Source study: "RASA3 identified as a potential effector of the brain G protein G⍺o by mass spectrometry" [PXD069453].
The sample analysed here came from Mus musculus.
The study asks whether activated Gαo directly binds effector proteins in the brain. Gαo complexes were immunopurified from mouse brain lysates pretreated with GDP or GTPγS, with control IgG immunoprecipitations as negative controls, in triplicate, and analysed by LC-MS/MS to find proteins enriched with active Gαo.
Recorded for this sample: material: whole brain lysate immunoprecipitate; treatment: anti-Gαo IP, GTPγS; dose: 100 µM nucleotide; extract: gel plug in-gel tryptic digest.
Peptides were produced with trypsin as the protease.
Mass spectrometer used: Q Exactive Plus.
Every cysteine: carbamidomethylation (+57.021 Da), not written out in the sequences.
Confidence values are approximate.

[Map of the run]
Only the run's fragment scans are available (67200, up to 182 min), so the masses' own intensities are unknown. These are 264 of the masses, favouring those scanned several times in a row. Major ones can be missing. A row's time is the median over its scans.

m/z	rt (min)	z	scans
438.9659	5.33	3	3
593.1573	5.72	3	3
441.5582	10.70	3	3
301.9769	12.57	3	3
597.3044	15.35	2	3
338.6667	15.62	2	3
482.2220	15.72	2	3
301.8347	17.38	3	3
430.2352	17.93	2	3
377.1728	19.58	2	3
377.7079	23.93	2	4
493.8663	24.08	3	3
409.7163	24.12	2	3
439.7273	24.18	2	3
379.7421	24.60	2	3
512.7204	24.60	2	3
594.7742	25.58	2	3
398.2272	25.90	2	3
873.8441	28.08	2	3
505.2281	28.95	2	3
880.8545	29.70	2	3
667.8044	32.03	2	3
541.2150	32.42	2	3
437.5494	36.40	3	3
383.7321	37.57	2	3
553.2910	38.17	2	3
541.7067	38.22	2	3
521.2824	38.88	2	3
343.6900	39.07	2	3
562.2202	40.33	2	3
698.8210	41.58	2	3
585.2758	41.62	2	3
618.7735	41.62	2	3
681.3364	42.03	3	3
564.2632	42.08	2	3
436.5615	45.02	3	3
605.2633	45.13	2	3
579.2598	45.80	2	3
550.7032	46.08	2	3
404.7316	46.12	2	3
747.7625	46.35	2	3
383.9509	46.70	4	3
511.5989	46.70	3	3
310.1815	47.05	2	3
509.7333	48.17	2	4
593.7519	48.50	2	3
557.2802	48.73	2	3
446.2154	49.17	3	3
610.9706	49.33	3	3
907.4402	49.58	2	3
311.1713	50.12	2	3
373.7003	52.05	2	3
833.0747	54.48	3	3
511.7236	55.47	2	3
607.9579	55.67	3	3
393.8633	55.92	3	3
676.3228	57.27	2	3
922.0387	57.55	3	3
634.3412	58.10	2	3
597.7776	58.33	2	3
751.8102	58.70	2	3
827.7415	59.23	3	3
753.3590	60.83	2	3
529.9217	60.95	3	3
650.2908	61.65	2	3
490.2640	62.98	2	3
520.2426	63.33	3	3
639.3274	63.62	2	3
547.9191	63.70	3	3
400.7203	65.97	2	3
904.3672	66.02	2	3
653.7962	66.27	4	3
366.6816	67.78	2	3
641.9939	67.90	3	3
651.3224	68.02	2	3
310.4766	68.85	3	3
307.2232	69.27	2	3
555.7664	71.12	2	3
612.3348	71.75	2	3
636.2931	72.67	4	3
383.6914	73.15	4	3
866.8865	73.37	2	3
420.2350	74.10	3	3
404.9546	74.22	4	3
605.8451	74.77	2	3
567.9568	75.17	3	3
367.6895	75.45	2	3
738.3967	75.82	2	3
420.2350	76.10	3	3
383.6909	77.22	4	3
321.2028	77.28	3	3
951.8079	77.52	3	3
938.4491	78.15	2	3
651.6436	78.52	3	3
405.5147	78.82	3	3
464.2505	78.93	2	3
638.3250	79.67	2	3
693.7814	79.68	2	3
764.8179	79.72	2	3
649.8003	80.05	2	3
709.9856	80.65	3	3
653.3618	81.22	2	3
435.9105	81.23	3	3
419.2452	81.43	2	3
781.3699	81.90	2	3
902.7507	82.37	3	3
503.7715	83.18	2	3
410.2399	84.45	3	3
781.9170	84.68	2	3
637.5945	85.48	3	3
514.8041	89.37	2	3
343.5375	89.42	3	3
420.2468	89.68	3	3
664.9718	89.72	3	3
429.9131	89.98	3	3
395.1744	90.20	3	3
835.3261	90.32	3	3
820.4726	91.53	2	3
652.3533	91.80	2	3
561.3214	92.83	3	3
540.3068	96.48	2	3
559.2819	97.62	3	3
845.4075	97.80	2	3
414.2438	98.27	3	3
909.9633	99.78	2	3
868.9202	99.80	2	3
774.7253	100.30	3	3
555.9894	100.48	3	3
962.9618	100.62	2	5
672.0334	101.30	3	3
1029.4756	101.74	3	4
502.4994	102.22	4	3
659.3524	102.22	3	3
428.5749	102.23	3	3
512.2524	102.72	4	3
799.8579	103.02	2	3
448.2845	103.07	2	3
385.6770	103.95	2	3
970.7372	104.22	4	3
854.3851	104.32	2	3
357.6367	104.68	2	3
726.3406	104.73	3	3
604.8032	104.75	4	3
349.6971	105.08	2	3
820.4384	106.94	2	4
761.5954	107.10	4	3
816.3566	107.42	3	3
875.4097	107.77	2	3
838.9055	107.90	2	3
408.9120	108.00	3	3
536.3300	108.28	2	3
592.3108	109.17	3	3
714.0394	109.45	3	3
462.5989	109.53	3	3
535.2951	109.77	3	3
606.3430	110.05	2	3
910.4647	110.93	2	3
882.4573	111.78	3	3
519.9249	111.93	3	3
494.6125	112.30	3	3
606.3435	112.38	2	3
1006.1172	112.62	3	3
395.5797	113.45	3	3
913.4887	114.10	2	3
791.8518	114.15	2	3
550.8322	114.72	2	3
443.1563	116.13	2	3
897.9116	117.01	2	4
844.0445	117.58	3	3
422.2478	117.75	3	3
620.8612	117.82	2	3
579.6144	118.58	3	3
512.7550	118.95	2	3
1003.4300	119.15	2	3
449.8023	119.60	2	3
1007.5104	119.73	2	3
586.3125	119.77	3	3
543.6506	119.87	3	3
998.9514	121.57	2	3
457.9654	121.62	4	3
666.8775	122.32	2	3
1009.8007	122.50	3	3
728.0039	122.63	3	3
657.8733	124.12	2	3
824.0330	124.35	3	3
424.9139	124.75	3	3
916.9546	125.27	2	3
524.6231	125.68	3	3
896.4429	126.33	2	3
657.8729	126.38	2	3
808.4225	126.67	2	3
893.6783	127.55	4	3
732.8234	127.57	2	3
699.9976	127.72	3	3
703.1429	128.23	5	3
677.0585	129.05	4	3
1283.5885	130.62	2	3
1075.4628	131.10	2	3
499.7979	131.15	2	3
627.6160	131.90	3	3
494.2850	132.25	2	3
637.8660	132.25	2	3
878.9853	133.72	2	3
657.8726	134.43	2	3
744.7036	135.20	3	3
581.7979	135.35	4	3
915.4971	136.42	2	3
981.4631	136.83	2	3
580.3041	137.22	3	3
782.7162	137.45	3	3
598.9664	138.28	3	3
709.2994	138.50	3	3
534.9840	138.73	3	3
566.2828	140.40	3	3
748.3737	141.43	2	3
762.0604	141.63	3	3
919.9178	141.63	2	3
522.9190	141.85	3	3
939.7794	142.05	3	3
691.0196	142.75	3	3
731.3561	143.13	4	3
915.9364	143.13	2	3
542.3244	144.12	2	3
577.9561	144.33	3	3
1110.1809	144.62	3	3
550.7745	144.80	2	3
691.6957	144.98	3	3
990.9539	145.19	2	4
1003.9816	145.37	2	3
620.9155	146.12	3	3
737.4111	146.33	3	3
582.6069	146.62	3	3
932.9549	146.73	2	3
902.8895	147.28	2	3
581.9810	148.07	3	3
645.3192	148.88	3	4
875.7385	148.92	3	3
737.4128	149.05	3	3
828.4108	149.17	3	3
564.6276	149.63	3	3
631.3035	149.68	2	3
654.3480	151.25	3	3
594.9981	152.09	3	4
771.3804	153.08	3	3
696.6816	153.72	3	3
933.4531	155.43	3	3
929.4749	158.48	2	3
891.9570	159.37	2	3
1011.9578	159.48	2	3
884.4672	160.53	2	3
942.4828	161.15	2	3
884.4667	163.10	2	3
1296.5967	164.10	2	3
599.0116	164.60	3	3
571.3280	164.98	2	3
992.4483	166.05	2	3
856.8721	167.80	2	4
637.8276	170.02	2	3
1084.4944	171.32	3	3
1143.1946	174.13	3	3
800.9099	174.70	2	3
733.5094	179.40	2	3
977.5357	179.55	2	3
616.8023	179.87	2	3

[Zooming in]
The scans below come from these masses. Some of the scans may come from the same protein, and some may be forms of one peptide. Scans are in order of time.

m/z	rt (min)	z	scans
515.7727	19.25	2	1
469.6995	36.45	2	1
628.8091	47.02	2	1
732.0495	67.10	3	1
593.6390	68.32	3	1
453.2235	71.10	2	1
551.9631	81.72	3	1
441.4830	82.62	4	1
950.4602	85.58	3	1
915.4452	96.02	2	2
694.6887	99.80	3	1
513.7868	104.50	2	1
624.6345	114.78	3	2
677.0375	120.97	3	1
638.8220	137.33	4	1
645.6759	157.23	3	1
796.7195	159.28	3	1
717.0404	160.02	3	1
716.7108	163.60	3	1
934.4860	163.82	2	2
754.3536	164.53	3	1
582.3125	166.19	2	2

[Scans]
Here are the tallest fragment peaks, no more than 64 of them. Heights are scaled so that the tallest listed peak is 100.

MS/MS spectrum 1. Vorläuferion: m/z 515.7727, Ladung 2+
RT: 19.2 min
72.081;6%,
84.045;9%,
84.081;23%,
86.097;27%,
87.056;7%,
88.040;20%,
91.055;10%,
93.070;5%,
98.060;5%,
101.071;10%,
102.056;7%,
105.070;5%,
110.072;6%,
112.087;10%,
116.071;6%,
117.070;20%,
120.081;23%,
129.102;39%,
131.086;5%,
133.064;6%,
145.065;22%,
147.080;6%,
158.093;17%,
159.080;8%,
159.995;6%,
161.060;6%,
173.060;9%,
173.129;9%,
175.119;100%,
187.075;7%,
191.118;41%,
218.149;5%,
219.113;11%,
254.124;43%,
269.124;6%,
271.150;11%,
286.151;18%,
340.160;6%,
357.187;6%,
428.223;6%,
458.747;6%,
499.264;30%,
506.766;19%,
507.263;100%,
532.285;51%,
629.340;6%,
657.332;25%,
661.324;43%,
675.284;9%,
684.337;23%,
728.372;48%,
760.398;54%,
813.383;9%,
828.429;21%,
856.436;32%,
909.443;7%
Sequences that fit:
- NRVESAAQR [99%]
Protein: Rap1 GTPase-activating protein 1 (Rap1gap, A2ALS5)
Peak assignments: 175.119: y1, 532.285: y5, 661.324: y6, 760.398: y7, 458.747: y8 2+, 271.150: b2, 499.264: b4, 657.332: b6, 728.372: b7, 856.436: b8, 158.093: y1-NH3, 286.151: y2-NH3, 357.187: y3-NH3, 428.223: y4-NH3, 254.124: b2-NH3, 87.056: a1, 629.340: a6, 828.429: a8, 506.766: prec-H2O 2+, 507.263: prec-NH3 2+, 72.081: immonium V, 84.045: immonium E-H2O, 101.071: immonium Q, 102.056: immonium E, 112.087: immonium R-NH3

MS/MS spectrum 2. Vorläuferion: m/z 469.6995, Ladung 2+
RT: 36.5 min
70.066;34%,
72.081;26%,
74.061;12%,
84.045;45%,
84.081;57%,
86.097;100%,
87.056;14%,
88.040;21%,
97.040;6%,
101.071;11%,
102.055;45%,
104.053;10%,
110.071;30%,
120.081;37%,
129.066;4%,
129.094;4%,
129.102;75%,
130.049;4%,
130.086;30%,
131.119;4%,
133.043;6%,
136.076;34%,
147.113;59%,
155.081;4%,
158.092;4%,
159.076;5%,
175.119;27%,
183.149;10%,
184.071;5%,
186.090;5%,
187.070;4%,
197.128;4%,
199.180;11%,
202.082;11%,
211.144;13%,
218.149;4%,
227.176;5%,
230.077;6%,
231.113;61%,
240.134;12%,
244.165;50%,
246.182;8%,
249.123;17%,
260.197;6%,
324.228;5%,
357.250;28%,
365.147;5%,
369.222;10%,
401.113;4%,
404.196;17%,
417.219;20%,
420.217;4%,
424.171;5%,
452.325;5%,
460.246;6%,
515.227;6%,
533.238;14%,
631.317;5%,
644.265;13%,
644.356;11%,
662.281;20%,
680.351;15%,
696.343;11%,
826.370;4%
Sequences that fit:
- EFEECPK [99%]
Protein: Jouberin (Ahi1, Q8K3E5)
Peak assignments: 147.113: y1, 244.165: y2, 404.196: y3, 533.238: y4, 662.281: y5, 129.102: y1-H2O, 130.086: y1-NH3, 515.227: y4-H2O, 644.265: y5-H2O, 102.055: a1, 249.123: a2, 70.066: immonium P, 84.045: immonium E-H2O, 84.081: immonium K-NH3, 120.081: immonium F, 133.043: immonium C(cam)

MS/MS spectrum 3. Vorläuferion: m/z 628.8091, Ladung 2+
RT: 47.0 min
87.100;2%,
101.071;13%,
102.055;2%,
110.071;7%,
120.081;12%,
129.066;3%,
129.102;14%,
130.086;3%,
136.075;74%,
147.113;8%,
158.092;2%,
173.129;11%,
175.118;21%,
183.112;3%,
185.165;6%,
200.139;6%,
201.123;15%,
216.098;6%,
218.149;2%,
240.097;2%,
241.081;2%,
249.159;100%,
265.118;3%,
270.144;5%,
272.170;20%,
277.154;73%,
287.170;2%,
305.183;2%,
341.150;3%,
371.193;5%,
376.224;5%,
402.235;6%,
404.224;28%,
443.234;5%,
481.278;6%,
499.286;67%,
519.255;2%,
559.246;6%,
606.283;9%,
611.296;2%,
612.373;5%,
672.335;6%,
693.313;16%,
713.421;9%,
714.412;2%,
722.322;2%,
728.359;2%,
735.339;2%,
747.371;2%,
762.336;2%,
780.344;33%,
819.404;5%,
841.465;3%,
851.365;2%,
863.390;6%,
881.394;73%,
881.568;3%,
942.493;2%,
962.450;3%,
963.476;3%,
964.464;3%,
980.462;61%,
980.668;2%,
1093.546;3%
Sequences that fit:
- YLVTSSSDGTAR [99%]
Protein: Jouberin (Ahi1, Q8K3E5)
Peak assignments: 175.118: y1, 404.224: y4, 519.255: y5, 606.283: y6, 693.313: y7, 780.344: y8, 881.394: y9, 980.462: y10, 1093.546: y11, 277.154: b2, 376.224: b3, 158.092: y1-NH3, 762.336: y8-H2O, 863.390: y9-H2O, 962.450: y10-H2O, 249.159: a2, 173.129: internal-VT-CO, 183.112: internal-VT-H2O, 201.123: internal-VT, 136.075: immonium Y

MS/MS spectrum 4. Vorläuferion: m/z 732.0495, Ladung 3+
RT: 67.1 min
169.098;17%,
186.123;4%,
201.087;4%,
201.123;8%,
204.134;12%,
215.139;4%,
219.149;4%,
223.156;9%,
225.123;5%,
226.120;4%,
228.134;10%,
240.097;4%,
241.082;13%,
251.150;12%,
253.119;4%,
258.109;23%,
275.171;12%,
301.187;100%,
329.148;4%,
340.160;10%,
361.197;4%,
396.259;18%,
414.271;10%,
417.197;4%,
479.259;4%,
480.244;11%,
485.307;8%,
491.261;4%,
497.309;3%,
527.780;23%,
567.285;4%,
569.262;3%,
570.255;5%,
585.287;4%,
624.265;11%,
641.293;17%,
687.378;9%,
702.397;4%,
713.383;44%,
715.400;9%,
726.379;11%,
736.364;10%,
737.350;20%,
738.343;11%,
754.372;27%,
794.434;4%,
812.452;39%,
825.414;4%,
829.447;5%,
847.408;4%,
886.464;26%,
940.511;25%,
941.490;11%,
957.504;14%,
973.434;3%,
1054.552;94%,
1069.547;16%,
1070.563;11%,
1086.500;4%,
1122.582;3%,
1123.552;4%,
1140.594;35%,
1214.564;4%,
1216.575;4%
Sequences that fit:
- KPAVTSEVQEAPAGNTEALPGK [99%]
Protein: G-protein coupled receptor 151 protein (Gpr151, Q7TSN6)
Peak assignments: 204.134: y2, 301.187: y3, 414.271: y4, 485.307: y5, 715.400: y7, 829.447: y8, 886.464: y9, 957.504: y10, 479.259: y10 2+, 1054.552: y11, 527.780: y11 2+, 396.259: b4, 497.309: b5, 713.383: b7, 812.452: b8, 940.511: b9, 1069.547: b10, 1140.594: b11, 186.123: y2-H2O, 794.434: b8-H2O, 1122.582: b11-H2O, 1123.552: b11-NH3, 726.379: prec-NH3 3+, 169.098: internal-PA, 201.087: internal-EA, 201.123: internal-VT, 226.120: internal-PAG, 228.134: internal-VQ, 240.097: internal-QE-H2O, 258.109: internal-QE, 329.148: internal-QEA, 340.160: internal-PAGN, 417.197: internal-VTSE, 570.255: internal-PAGNTE, 585.287: internal-PAVTSE

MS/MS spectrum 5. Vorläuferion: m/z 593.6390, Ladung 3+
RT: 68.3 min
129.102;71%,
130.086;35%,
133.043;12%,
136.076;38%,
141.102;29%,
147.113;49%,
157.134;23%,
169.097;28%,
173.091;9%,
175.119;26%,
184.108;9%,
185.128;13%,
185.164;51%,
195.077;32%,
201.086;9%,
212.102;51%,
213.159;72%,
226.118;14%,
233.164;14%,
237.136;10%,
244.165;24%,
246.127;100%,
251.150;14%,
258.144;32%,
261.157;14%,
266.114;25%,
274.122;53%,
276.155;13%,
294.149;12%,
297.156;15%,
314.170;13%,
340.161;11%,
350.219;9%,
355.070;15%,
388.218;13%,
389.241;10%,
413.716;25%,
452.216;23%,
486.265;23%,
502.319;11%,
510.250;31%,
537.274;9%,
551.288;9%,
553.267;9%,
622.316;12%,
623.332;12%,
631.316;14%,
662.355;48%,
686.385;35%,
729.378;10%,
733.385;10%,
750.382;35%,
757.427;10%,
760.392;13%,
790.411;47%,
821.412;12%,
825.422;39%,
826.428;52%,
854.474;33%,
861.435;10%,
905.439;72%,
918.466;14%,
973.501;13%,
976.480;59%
Sequences that fit:
- CIVHIHTPAGAAVSAM(ox)K [99%]
Protein: Alpha-adducin (Add1, Q9QYC0)
Peak assignments: 147.113: y1, 294.149: y2, 452.216: y4, 551.288: y5, 622.316: y6, 750.382: y8, 821.412: y9, 918.466: y10, 274.122: b2, 510.250: b4, 623.332: b5, 760.392: b6, 861.435: b7, 129.102: y1-H2O, 130.086: y1-NH3, 388.218: y4-CH4SO, 686.385: y8-CH4SO, 854.474: y10-CH4SO, 133.043: a1, 246.127: a2, 226.118: internal-PAG, 258.144: internal-AVS, 297.156: internal-PAGA, 350.219: internal-IVH

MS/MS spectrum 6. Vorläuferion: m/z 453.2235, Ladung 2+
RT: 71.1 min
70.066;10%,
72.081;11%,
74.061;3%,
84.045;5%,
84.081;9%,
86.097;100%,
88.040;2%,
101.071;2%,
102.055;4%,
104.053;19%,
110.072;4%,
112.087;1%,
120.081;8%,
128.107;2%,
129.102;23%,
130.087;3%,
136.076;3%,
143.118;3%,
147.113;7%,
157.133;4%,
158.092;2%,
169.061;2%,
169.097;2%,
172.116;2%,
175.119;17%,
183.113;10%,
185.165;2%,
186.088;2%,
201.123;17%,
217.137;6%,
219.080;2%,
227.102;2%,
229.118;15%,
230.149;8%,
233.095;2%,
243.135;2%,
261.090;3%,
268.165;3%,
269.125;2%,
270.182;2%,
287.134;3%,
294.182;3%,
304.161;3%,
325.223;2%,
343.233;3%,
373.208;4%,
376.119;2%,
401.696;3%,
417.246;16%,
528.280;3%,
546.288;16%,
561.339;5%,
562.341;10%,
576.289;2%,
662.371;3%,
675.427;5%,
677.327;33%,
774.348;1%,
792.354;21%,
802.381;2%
Sequences that fit:
- LDMEIER [99%]
Protein: Cytoplasmic dynein 1 heavy chain 1 (Dync1h1, Q9JHU4)
Peak assignments: 175.119: y1, 304.161: y2, 417.246: y3, 546.288: y4, 677.327: y5, 792.354: y6, 229.118: b2, 158.092: y1-NH3, 287.134: y2-NH3, 528.280: y4-H2O, 774.348: y6-H2O, 201.123: a2, 233.095: internal-ME-CO, 243.135: internal-EI, 261.090: internal-ME, 376.119: internal-DME, 84.045: immonium E-H2O, 86.097: immonium L/I, 88.040: immonium D, 102.055: immonium E, 104.053: immonium M, 112.087: immonium R-NH3

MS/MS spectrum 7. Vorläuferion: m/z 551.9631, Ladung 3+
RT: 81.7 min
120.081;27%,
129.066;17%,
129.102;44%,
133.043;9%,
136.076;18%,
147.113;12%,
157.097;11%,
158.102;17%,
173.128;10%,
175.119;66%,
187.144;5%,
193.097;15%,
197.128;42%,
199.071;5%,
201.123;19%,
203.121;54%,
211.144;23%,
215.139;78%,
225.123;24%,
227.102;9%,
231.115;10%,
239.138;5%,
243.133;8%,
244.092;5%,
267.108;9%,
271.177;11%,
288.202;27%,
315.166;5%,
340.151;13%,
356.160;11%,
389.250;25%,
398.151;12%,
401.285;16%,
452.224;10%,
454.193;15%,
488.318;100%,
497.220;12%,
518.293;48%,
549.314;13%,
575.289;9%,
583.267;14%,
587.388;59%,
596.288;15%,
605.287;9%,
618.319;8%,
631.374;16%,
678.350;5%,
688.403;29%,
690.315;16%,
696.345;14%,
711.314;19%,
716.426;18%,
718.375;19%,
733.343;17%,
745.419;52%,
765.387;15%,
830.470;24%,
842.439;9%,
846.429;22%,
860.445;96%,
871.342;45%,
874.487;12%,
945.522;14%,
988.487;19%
Sequences that fit:
- GKEHMIQNEVSILR [99%]
Protein: Serine/threonine-protein kinase DCLK1 (Dclk1, Q9JLM8)
Peak assignments: 175.119: y1, 288.202: y2, 401.285: y3, 488.318: y4, 587.388: y5, 716.426: y6, 830.470: y7, 315.166: b3, 452.224: b4, 583.267: b5, 696.345: b6, 271.177: y2-NH3, 398.151: internal-EHM

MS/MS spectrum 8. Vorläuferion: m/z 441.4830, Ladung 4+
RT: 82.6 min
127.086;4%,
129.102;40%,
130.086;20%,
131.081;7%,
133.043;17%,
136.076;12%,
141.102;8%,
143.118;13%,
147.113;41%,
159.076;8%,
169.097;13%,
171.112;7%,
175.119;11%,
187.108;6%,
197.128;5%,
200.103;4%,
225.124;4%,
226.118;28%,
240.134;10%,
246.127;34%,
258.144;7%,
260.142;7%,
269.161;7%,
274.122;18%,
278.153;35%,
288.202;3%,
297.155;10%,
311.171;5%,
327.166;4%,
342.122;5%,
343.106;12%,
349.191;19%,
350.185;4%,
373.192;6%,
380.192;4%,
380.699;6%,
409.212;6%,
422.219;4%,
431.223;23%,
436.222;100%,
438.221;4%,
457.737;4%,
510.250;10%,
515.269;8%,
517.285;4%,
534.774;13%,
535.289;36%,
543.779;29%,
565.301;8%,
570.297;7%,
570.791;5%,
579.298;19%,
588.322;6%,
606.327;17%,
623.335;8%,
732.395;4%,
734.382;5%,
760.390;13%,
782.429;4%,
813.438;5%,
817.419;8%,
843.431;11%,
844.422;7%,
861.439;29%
Compared with scan 5, the neutral mass is about 15.99 Da lighter. Recurring here: scan 5's b2, b4, b5, b6, b7 and y1. Shifted by that mass: scan 5's y2 to 278.153, y4 to 436.222, y5 to 535.289, y6 to 606.327, y8 to 734.382.
Sequences that fit:
- CIVHIHTPAGAAVSAMK [99%]
Protein: Alpha-adducin (Add1, Q9QYC0)
Peak assignments: 147.113: y1, 278.153: y2, 349.191: y3, 436.222: y4, 535.289: y5, 606.327: y6, 734.382: y8, 570.791: y12 2+, 274.122: b2, 373.192: b3, 510.250: b4, 623.335: b5, 760.390: b6, 380.699: b6 2+, 861.439: b7, 431.223: b7 2+, 515.269: b9 2+, 543.779: b10 2+, 579.298: b11 2+, 129.102: y1-H2O, 130.086: y1-NH3, 260.142: y2-H2O, 517.285: y5-H2O, 588.322: y6-H2O, 843.431: b7-H2O, 422.219: b7-H2O 2+, 534.774: b10-H2O 2+, 570.297: b11-H2O 2+, 133.043: a1, 246.127: a2, 732.395: a6, 131.081: internal-SA-CO, 141.102: internal-PA-CO, 143.118: internal-AV-CO, 159.076: internal-SA, 169.097: internal-PA, 171.112: internal-AV, 187.108: internal-VS, 200.103: internal-AGA, 226.118: internal-PAG, 240.134: internal-AVS-H2O, 258.144: internal-AVS, 297.155: internal-PAGA, 327.166: internal-TPAG

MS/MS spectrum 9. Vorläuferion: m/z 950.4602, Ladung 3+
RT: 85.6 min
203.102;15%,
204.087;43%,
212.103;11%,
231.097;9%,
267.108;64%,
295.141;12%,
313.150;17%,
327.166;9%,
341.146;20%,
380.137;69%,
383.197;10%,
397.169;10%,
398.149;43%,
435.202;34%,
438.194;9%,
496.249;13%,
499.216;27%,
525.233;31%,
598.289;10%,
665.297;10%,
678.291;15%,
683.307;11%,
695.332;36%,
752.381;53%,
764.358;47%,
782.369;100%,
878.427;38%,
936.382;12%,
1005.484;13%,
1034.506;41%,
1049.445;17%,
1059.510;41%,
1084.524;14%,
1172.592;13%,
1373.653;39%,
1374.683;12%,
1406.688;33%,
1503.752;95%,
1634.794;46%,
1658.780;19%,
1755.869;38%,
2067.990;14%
Sequences that fit:
- SPPDQSAVPNTPPSTPVKLEEAGDGCAK [90%]
Protein: a variant or close relative of Alpha-adducin (Add1, Q9QYC0)
Peak assignments: 435.202: y4, 678.291: y7, 936.382: y9, 1049.445: y10, 1373.653: y13, 1658.780: y16, 1755.869: y17, 878.427: y17 2+, 2067.990: y20, 1034.506: y20 2+, 397.169: b4, 525.233: b5, 683.307: b7, 782.369: b8, 267.108: y5-NH3 2+, 665.297: b7-H2O, 764.358: b8-H2O, 212.103: internal-PN, 295.141: internal-PNT-H2O, 313.150: internal-PNT, 341.146: internal-PDQ, 499.216: internal-PDQSA

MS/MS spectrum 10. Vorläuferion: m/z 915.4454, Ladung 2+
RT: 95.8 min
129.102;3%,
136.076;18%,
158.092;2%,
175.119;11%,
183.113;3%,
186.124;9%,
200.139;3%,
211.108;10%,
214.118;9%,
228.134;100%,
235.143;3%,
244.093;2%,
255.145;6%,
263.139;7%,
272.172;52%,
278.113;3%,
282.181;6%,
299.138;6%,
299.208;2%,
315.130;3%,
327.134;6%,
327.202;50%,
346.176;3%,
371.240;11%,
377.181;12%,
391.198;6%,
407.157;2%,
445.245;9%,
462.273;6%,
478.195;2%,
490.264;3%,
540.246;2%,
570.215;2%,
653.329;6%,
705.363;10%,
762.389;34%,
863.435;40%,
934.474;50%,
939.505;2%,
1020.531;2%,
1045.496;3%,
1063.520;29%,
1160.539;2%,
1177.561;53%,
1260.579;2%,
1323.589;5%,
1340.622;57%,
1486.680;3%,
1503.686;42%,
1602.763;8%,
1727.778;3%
Sequences that fit:
- INVYYNEATGGNYVPR [99%]
Protein: Tubulin beta-4A chain (Tubb4a, Q9D6F9)
Peak assignments: 175.119: y1, 272.172: y2, 371.240: y3, 705.363: y6, 762.389: y7, 863.435: y8, 934.474: y9, 1063.520: y10, 1177.561: y11, 1340.622: y12, 1503.686: y13, 1602.763: y14, 228.134: b2, 327.202: b3, 490.264: b4, 653.329: b5, 158.092: y1-NH3, 255.145: y2-NH3, 1160.539: y11-NH3, 1323.589: y12-NH3, 211.108: b2-NH3, 200.139: a2, 299.208: a3, 462.273: a4, 186.124: internal-NV-CO, 214.118: internal-NV, 235.143: internal-VY-CO, 244.093: internal-NE, 263.139: internal-VY, 278.113: internal-YN, 299.138: internal-YY-CO, 315.130: internal-NEA, 327.134: internal-YY, 377.181: internal-NVY, 407.157: internal-YNE, 478.195: internal-YNEA, 540.246: internal-NVYY, 570.215: internal-YYNE, 136.076: immonium Y

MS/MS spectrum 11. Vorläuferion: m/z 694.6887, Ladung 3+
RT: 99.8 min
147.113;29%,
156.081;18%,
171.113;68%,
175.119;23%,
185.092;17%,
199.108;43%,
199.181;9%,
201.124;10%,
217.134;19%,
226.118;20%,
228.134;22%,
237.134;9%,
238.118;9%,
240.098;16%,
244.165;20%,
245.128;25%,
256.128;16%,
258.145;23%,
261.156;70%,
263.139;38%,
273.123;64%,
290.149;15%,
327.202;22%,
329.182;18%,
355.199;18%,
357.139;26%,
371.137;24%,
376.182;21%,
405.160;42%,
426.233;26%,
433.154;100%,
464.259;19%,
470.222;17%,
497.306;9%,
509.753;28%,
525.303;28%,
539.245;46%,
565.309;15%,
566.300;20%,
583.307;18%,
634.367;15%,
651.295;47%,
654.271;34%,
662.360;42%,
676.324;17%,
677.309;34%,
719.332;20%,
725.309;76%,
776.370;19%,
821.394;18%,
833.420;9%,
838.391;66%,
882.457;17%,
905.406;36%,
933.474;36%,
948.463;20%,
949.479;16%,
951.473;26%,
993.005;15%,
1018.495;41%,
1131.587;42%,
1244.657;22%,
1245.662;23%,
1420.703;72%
Sequences that fit:
- PTGVAVHPSGDIIIADYDNK [99%]
Protein: Tripartite motif-containing protein 2 (Trim2, Q9ESN6)
Peak assignments: 147.113: y1, 261.156: y2, 376.182: y3, 539.245: y4, 654.271: y5, 725.309: y6, 838.391: y7, 951.473: y8, 1420.703: y13, 993.005: y19 2+, 199.108: b2, 256.128: b3, 355.199: b4, 426.233: b5, 525.303: b6, 662.360: b7, 1018.495: b11, 509.753: b11 2+, 1131.587: b12, 566.300: b12 2+, 1244.657: b13, 933.474: y8-H2O, 238.118: b3-H2O, 171.113: a2, 228.134: a3, 327.202: a4, 497.306: a6, 634.367: a7, 185.092: internal-PS, 237.134: internal-VH, 258.145: internal-TGV, 329.182: internal-TGVA, 357.139: internal-PSGD, 470.222: internal-PSGDI, 583.307: internal-PSGDII, 1245.662: b13 isotope

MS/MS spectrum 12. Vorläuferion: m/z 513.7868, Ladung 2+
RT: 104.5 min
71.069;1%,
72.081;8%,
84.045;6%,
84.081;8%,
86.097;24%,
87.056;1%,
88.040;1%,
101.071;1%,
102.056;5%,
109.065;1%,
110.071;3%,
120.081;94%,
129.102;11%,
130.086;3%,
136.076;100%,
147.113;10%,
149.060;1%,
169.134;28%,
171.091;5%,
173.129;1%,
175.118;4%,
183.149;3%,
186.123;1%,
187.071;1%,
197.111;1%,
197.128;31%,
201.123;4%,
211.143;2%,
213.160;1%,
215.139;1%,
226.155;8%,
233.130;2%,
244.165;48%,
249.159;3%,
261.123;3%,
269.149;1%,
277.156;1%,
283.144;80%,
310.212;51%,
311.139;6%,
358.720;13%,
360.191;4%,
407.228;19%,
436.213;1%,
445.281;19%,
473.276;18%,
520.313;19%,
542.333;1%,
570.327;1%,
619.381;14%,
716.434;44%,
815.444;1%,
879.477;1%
Sequences that fit:
- FYPVLYPK [99%]
Protein: Rap1 GTPase-activating protein 1 (Rap1gap, A2ALS5)
Peak assignments: 147.113: y1, 244.165: y2, 407.228: y3, 520.313: y4, 619.381: y5, 716.434: y6, 358.720: y6 2+, 311.139: b2, 129.102: y1-H2O, 130.086: y1-NH3, 226.155: y2-H2O, 283.144: a2, 169.134: internal-PV-CO, 197.128: internal-PV, 213.160: internal-VL, 233.130: internal-YP-CO, 249.159: internal-LY-CO, 261.123: internal-YP, 277.156: internal-LY, 310.212: internal-PVL, 360.191: internal-YPV, 473.276: internal-YPVL, 570.327: internal-PVLYP, 72.081: immonium V, 84.081: immonium K-NH3, 86.097: immonium L/I, 120.081: immonium F, 136.076: immonium Y

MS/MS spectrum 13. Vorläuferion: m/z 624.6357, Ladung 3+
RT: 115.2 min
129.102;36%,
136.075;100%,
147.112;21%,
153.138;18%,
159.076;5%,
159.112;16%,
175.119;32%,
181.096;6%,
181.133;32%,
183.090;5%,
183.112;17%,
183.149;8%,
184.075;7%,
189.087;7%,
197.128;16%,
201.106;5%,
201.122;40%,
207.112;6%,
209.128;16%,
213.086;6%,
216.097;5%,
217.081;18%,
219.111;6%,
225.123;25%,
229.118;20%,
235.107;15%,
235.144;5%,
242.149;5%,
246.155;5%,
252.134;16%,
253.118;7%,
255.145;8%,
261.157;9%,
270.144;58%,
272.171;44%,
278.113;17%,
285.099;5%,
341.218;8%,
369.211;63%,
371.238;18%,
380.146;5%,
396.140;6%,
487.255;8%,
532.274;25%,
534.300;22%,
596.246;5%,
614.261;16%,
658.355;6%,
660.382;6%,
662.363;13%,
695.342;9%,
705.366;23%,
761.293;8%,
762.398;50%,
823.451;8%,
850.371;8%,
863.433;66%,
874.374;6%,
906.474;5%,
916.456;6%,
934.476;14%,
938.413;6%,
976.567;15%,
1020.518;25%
Relative to scan 10, the neutral mass is about 42.01 Da heavier. Shared peaks include that scan's y1, y2, y3, y6, y7, y8 and y9. Moved by the same mass: that scan's b2 to 270.144, b3 to 369.211, b4 to 532.274, b5 to 695.342.
Sequences that fit:
- (ac)-INVYYNEATGGNYVPR [85%]
- other [15%]
Protein: Tubulin beta-4A chain (Tubb4a, Q9D6F9)
Peak assignments: 175.119: y1, 272.171: y2, 371.238: y3, 534.300: y4, 705.366: y6, 762.398: y7, 863.433: y8, 934.476: y9, 270.144: b2, 369.211: b3, 532.274: b4, 695.342: b5, 938.413: b7, 255.145: y2-NH3, 916.456: y9-H2O, 252.134: b2-H2O, 253.118: b2-NH3, 242.149: a2, 341.218: a3, 159.076: internal-TG, 197.128: internal-VP, 216.097: internal-TGG, 278.113: internal-YN, 136.075: immonium Y

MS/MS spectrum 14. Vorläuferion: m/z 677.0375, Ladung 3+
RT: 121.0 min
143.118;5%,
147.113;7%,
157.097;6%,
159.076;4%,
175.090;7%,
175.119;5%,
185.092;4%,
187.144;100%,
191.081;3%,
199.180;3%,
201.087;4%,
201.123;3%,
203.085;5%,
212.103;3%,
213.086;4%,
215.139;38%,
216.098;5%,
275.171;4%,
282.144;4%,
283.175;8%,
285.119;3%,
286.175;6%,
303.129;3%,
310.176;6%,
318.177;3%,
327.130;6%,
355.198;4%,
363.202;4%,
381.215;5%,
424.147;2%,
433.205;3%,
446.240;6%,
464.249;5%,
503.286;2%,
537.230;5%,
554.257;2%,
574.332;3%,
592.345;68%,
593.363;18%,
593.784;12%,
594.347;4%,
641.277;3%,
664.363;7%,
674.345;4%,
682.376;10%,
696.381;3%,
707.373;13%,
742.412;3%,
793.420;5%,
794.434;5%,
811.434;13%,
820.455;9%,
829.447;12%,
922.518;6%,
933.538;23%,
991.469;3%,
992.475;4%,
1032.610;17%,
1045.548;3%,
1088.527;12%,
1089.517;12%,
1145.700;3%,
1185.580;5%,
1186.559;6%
Sequences that fit:
- TLASAGGPDNLVLLDPGKYK [99%]
Protein: Alpha-adducin (Add1, Q9QYC0)
Peak assignments: 147.113: y1, 310.176: y2, 592.345: y5, 707.373: y6, 820.455: y7, 933.538: y8, 1032.610: y9, 1145.700: y10, 215.139: b2, 286.175: b3, 355.198: b4-H2O, 187.144: a2, 159.076: internal-AS, 185.092: internal-PD-CO, 212.103: internal-GGP, 213.086: internal-PD, 216.098: internal-SAG, 283.175: internal-PGK, 327.130: internal-PDN, 446.240: internal-PGKY

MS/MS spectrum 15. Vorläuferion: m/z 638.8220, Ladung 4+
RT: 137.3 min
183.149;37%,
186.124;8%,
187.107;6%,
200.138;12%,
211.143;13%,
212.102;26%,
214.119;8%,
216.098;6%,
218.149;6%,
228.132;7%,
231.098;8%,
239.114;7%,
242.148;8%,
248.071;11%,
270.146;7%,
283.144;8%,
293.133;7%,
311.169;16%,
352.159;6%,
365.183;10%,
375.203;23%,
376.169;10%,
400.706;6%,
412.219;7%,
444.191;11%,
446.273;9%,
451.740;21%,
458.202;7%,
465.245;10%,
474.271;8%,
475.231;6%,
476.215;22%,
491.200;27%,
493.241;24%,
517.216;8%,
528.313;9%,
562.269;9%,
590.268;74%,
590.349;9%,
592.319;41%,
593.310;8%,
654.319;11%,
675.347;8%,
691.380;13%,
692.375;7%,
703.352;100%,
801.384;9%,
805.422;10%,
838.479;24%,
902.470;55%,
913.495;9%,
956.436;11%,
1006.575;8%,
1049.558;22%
Sequences that fit:
- THHDVIPISCLTEFPNVVQM(ox)AK [99%]
Protein: Rap1 GTPase-activating protein 1 (Rap1gap, A2ALS5)
Peak assignments: 218.149: y2, 365.183: y3, 493.241: y4, 592.319: y5, 691.380: y6, 805.422: y7, 902.470: y8, 451.740: y8 2+, 1049.558: y9, 239.114: b2, 376.169: b3, 491.200: b4, 590.268: b5, 703.352: b6, 400.706: b7 2+, 913.495: b8, 654.319: b17 3+, 200.138: y2-H2O, 475.231: y4-H2O, 476.215: y4-NH3, 528.313: y5-CH4SO, 838.479: y8-CH4SO, 562.269: a5, 183.149: internal-IP-CO, 186.124: internal-NV-CO, 211.143: internal-IP, 212.102: internal-PN, 214.119: internal-NV, 228.132: internal-VQ, 231.098: internal-TE, 248.071: internal-SC, 311.169: internal-PNV, 352.159: internal-HDV, 465.245: internal-HDVI

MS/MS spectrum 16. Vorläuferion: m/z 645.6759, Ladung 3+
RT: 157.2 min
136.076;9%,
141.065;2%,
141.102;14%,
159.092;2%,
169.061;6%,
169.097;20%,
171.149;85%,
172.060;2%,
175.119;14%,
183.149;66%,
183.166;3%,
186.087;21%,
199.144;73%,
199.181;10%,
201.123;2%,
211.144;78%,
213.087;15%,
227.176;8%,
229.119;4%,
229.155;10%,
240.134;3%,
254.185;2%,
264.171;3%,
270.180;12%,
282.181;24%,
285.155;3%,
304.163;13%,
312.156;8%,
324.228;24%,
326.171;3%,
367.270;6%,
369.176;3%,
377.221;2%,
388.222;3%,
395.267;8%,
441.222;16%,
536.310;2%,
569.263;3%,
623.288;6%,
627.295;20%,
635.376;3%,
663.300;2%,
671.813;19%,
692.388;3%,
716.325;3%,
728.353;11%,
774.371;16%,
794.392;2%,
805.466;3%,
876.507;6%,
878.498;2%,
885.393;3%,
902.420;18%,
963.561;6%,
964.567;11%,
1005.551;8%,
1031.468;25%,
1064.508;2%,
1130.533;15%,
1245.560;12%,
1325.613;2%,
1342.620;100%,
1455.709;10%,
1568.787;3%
Sequences that fit:
- VVAPILPDVEQFWHER [99%]
Protein: G-protein coupled receptor 151 protein (Gpr151, Q7TSN6)
Peak assignments: 175.119: y1, 304.163: y2, 441.222: y3, 627.295: y4, 774.371: y5, 902.420: y6, 1031.468: y7, 1130.533: y8, 1245.560: y9, 623.288: y9 2+, 1342.620: y10, 671.813: y10 2+, 1455.709: y11, 728.353: y11 2+, 1568.787: y12, 199.144: b2, 270.180: b3, 885.393: y6-NH3, 1325.613: y10-NH3, 663.300: y10-NH3 2+, 171.149: a2, 141.102: internal-AP-CO, 169.097: internal-AP, 183.149: internal-PI-CO, 199.181: internal-IL-CO, 201.123: internal-VE-CO, 211.144: internal-PI, 213.087: internal-PD, 227.176: internal-IL, 229.119: internal-VE, 282.181: internal-API, 312.156: internal-PDV, 324.228: internal-PIL, 326.171: internal-LPD, 395.267: internal-APIL, 536.310: internal-PILPD, 635.376: internal-PILPDV, 716.325: internal-PDVEQF, 159.092: immonium W

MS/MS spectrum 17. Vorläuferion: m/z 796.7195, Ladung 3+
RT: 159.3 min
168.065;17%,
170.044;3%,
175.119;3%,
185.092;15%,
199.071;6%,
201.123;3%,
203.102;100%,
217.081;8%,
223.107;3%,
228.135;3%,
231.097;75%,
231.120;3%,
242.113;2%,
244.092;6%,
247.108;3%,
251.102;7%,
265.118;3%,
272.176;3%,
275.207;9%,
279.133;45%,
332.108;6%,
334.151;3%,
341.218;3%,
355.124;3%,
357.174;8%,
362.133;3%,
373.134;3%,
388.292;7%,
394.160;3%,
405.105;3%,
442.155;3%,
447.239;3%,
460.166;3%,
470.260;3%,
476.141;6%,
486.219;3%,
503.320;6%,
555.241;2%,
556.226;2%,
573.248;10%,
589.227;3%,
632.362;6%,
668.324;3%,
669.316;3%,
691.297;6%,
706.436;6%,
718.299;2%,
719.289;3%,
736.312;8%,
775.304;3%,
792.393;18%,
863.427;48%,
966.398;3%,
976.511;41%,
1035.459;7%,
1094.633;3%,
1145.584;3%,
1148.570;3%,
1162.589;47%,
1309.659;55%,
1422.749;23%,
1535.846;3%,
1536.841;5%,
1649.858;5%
Sequences that fit:
- TEYSEENLLFWLACEDLKK [99%]
Protein: Regulator of G-protein signaling 17 (Rgs17, Q9QZB0)
Peak assignments: 275.207: y2, 388.292: y3, 503.320: y4, 632.362: y5, 792.393: y6, 863.427: y7, 976.511: y8, 1162.589: y9, 1309.659: y10, 1422.749: y11, 1535.846: y12, 1649.858: y13, 231.097: b2, 394.160: b3, 966.398: b8, 203.102: a2, 199.071: internal-SE-H2O, 217.081: internal-SE, 223.107: internal-YS-CO, 228.135: internal-NL, 244.092: internal-EN, 251.102: internal-YS, 334.151: internal-FW, 341.218: internal-NLL, 355.124: internal-EEN-H2O, 357.174: internal-ENL, 373.134: internal-EEN, 405.105: internal-CED, 447.239: internal-LFW, 460.166: internal-SEEN, 470.260: internal-ENLL, 476.141: internal-ACED, 486.219: internal-EENL

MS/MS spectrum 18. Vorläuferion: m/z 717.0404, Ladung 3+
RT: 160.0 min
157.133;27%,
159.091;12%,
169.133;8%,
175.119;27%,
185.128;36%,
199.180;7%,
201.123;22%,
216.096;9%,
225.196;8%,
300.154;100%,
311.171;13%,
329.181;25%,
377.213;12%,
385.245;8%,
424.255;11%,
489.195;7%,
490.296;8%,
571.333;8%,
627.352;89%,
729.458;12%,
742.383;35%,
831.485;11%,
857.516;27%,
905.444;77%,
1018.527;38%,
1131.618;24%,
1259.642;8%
Sequences that fit:
- LADLFGWSQLIYN(deam)HITTR [99%]
Protein: Alpha-adducin (Add1, Q9QYC0)
Peak assignments: 175.119: y1, 377.213: y3, 490.296: y4, 627.352: y5, 742.383: y6, 905.444: y7, 1018.527: y8, 1131.618: y9, 185.128: b2, 300.154: b3, 157.133: a2, 216.096: internal-SQ, 311.171: internal-SQL-H2O, 329.181: internal-SQL, 159.091: immonium W

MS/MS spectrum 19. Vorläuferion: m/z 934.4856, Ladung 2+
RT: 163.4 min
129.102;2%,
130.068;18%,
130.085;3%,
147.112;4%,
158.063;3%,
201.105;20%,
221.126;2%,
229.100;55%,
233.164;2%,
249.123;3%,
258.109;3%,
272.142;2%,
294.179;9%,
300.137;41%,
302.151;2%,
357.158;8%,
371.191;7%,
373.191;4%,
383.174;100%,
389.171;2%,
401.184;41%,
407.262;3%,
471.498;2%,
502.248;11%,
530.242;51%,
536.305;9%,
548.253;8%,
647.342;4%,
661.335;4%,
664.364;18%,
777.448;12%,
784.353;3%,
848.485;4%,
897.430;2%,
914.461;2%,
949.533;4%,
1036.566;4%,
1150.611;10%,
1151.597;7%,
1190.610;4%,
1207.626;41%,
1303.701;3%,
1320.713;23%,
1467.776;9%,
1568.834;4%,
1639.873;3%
Sequences that fit:
- (+26)-MAATFIGNSTAIQELFK [90%]
Protein: Tubulin beta-4A chain (Tubb4a, Q9D6F9)
Peak assignments: 147.112: y1, 294.179: y2, 407.262: y3, 536.305: y4, 664.364: y5, 777.448: y6, 848.485: y7, 949.533: y8, 1036.566: y9, 1150.611: y10, 1207.626: y11, 1320.713: y12, 1467.776: y13, 1568.834: y14, 1639.873: y15, 158.063: b1, 229.100: b2, 300.137: b3, 401.184: b4, 548.253: b5, 661.335: b6, 129.102: y1-H2O, 130.085: y1-NH3, 647.342: y5-NH3, 1190.610: y11-NH3, 383.174: b4-H2O, 530.242: b5-H2O, 130.068: a1, 201.105: a2, 272.142: a3, 373.191: a4, 221.126: internal-TF-CO, 249.123: internal-TF, 258.109: internal-QE, 371.191: internal-IQE

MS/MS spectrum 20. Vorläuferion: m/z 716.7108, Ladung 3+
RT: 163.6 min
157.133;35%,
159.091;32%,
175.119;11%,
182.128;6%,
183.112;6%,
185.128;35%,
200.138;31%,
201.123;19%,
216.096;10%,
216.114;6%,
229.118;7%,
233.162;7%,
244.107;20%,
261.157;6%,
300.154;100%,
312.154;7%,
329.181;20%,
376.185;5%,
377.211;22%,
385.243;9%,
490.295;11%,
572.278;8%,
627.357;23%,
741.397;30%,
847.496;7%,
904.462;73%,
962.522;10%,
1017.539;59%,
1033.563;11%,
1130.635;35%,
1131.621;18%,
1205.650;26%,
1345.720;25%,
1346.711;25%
Compared with scan 18, this peptide measures about 0.99 Da lighter. The peaks in common include scan 18's b2, b3, y1, y3, y4 and y5. Moved by the same mass: scan 18's y6 to 741.397, y7 to 904.462, y8 to 1017.539, y9 to 1130.635.
Sequences that fit:
- LADLFGWSQLIYNHITTR [99%]
Protein: Alpha-adducin (Add1, Q9QYC0)
Peak assignments: 175.119: y1, 377.211: y3, 490.295: y4, 627.357: y5, 741.397: y6, 904.462: y7, 1017.539: y8, 1130.635: y9, 1345.720: y11, 185.128: b2, 300.154: b3, 157.133: a2, 201.123: internal-DL-CO, 216.096: internal-SQ, 216.114: internal-GW-CO, 229.118: internal-DL, 233.162: internal-LF-CO, 244.107: internal-GW, 261.157: internal-LF, 329.181: internal-SQL, 376.185: internal-DLF, 159.091: immonium W

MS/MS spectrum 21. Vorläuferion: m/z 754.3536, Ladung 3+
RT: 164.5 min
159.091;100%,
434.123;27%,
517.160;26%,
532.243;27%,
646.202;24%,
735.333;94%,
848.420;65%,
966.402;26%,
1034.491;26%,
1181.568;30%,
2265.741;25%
Sequences that fit:
- TEYSEENLLFWLACEDLK as its M+1 isotope [90%]
Protein: Regulator of G-protein signaling 17 (Rgs17, Q9QZB0)
Peak assignments: 735.333: y6, 848.420: y7, 1034.491: y8, 1181.568: y9, 966.402: b8, 159.091: immonium W

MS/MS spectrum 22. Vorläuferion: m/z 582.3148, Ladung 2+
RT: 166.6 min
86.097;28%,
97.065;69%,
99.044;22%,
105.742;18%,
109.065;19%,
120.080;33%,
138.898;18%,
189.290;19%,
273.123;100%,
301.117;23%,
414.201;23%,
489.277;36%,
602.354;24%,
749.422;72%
Sequences that fit:
- QEGVFAKEVR as its M+1 isotope [60%]
- other [40%]
Protein: Fatty acid synthase (Fasn, P19096), if the peptide is right
Peak assignments: 602.354: y5, 749.422: y6, 414.201: b4, 120.080: immonium F

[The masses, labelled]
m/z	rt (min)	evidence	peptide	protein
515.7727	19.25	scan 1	NRVESAAQR	Rap1gap
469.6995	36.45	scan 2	EFEECPK	Ahi1
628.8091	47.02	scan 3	YLVTSSSDGTAR	Ahi1
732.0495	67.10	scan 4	KPAVTSEVQEAPAGNTEALPGK	Gpr151
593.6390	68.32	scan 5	CIVHIHTPAGAAVSAM(ox)K	Add1
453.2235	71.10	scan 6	LDMEIER	Dync1h1
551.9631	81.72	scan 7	GKEHMIQNEVSILR	Dclk1
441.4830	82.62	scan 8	CIVHIHTPAGAAVSAMK	Add1
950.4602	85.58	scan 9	SPPDQSAVPNTPPSTPVKLEEAGDGCAK	a variant or close relative of Add1
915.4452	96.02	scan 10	INVYYNEATGGNYVPR	Tubb4a
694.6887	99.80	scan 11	PTGVAVHPSGDIIIADYDNK	Trim2
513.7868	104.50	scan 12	FYPVLYPK	Rap1gap
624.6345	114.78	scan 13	(ac)-INVYYNEATGGNYVPR	Tubb4a
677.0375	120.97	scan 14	TLASAGGPDNLVLLDPGKYK	Add1
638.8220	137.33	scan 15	THHDVIPISCLTEFPNVVQM(ox)AK	Rap1gap
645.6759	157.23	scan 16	VVAPILPDVEQFWHER	Gpr151
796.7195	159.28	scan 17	TEYSEENLLFWLACEDLKK	Rgs17
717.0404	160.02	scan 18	LADLFGWSQLIYN(deam)HITTR	Add1
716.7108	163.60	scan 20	LADLFGWSQLIYNHITTR	Add1
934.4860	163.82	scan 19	(+26)-MAATFIGNSTAIQELFK	Tubb4a
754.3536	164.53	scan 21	TEYSEENLLFWLACEDLK as its M+1 isotope	Rgs17
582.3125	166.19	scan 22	QEGVFAKEVR as its M+1 isotope (uncertain)	Fasn, if the peptide is right

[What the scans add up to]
- Scans 1, 12 and 15: 3 peptides of Rap1 GTPase-activating protein 1 (Rap1gap, A2ALS5). These scans cover residues 137-158, 169-176 and 550-558 of its 663 residues.
- Scans 2 and 3: 2 peptides of Jouberin (Ahi1, Q8K3E5). These scans cover residues 286-292 and 518-529 of its 1047 residues.
- Scans 4 and 16: 2 peptides of G-protein coupled receptor 151 protein (Gpr151, Q7TSN6). These scans cover residues 332-353 and 382-397 of its 422 residues.
- Scans 5, 8, 9, 14, 18 and 20: 4 peptides of Alpha-adducin (Add1, Q9QYC0) or of its close relatives.
- Scans 10, 13 and 19: 2 peptides of Tubulin beta-4A chain (Tubb4a, Q9D6F9). These scans cover residues 47-62 and 363-379 of its 444 residues.
- Scans 17 and 21: 2 peptides of Regulator of G-protein signaling 17 (Rgs17, Q9QZB0). These scans cover residues 104-122 of its 210 residues.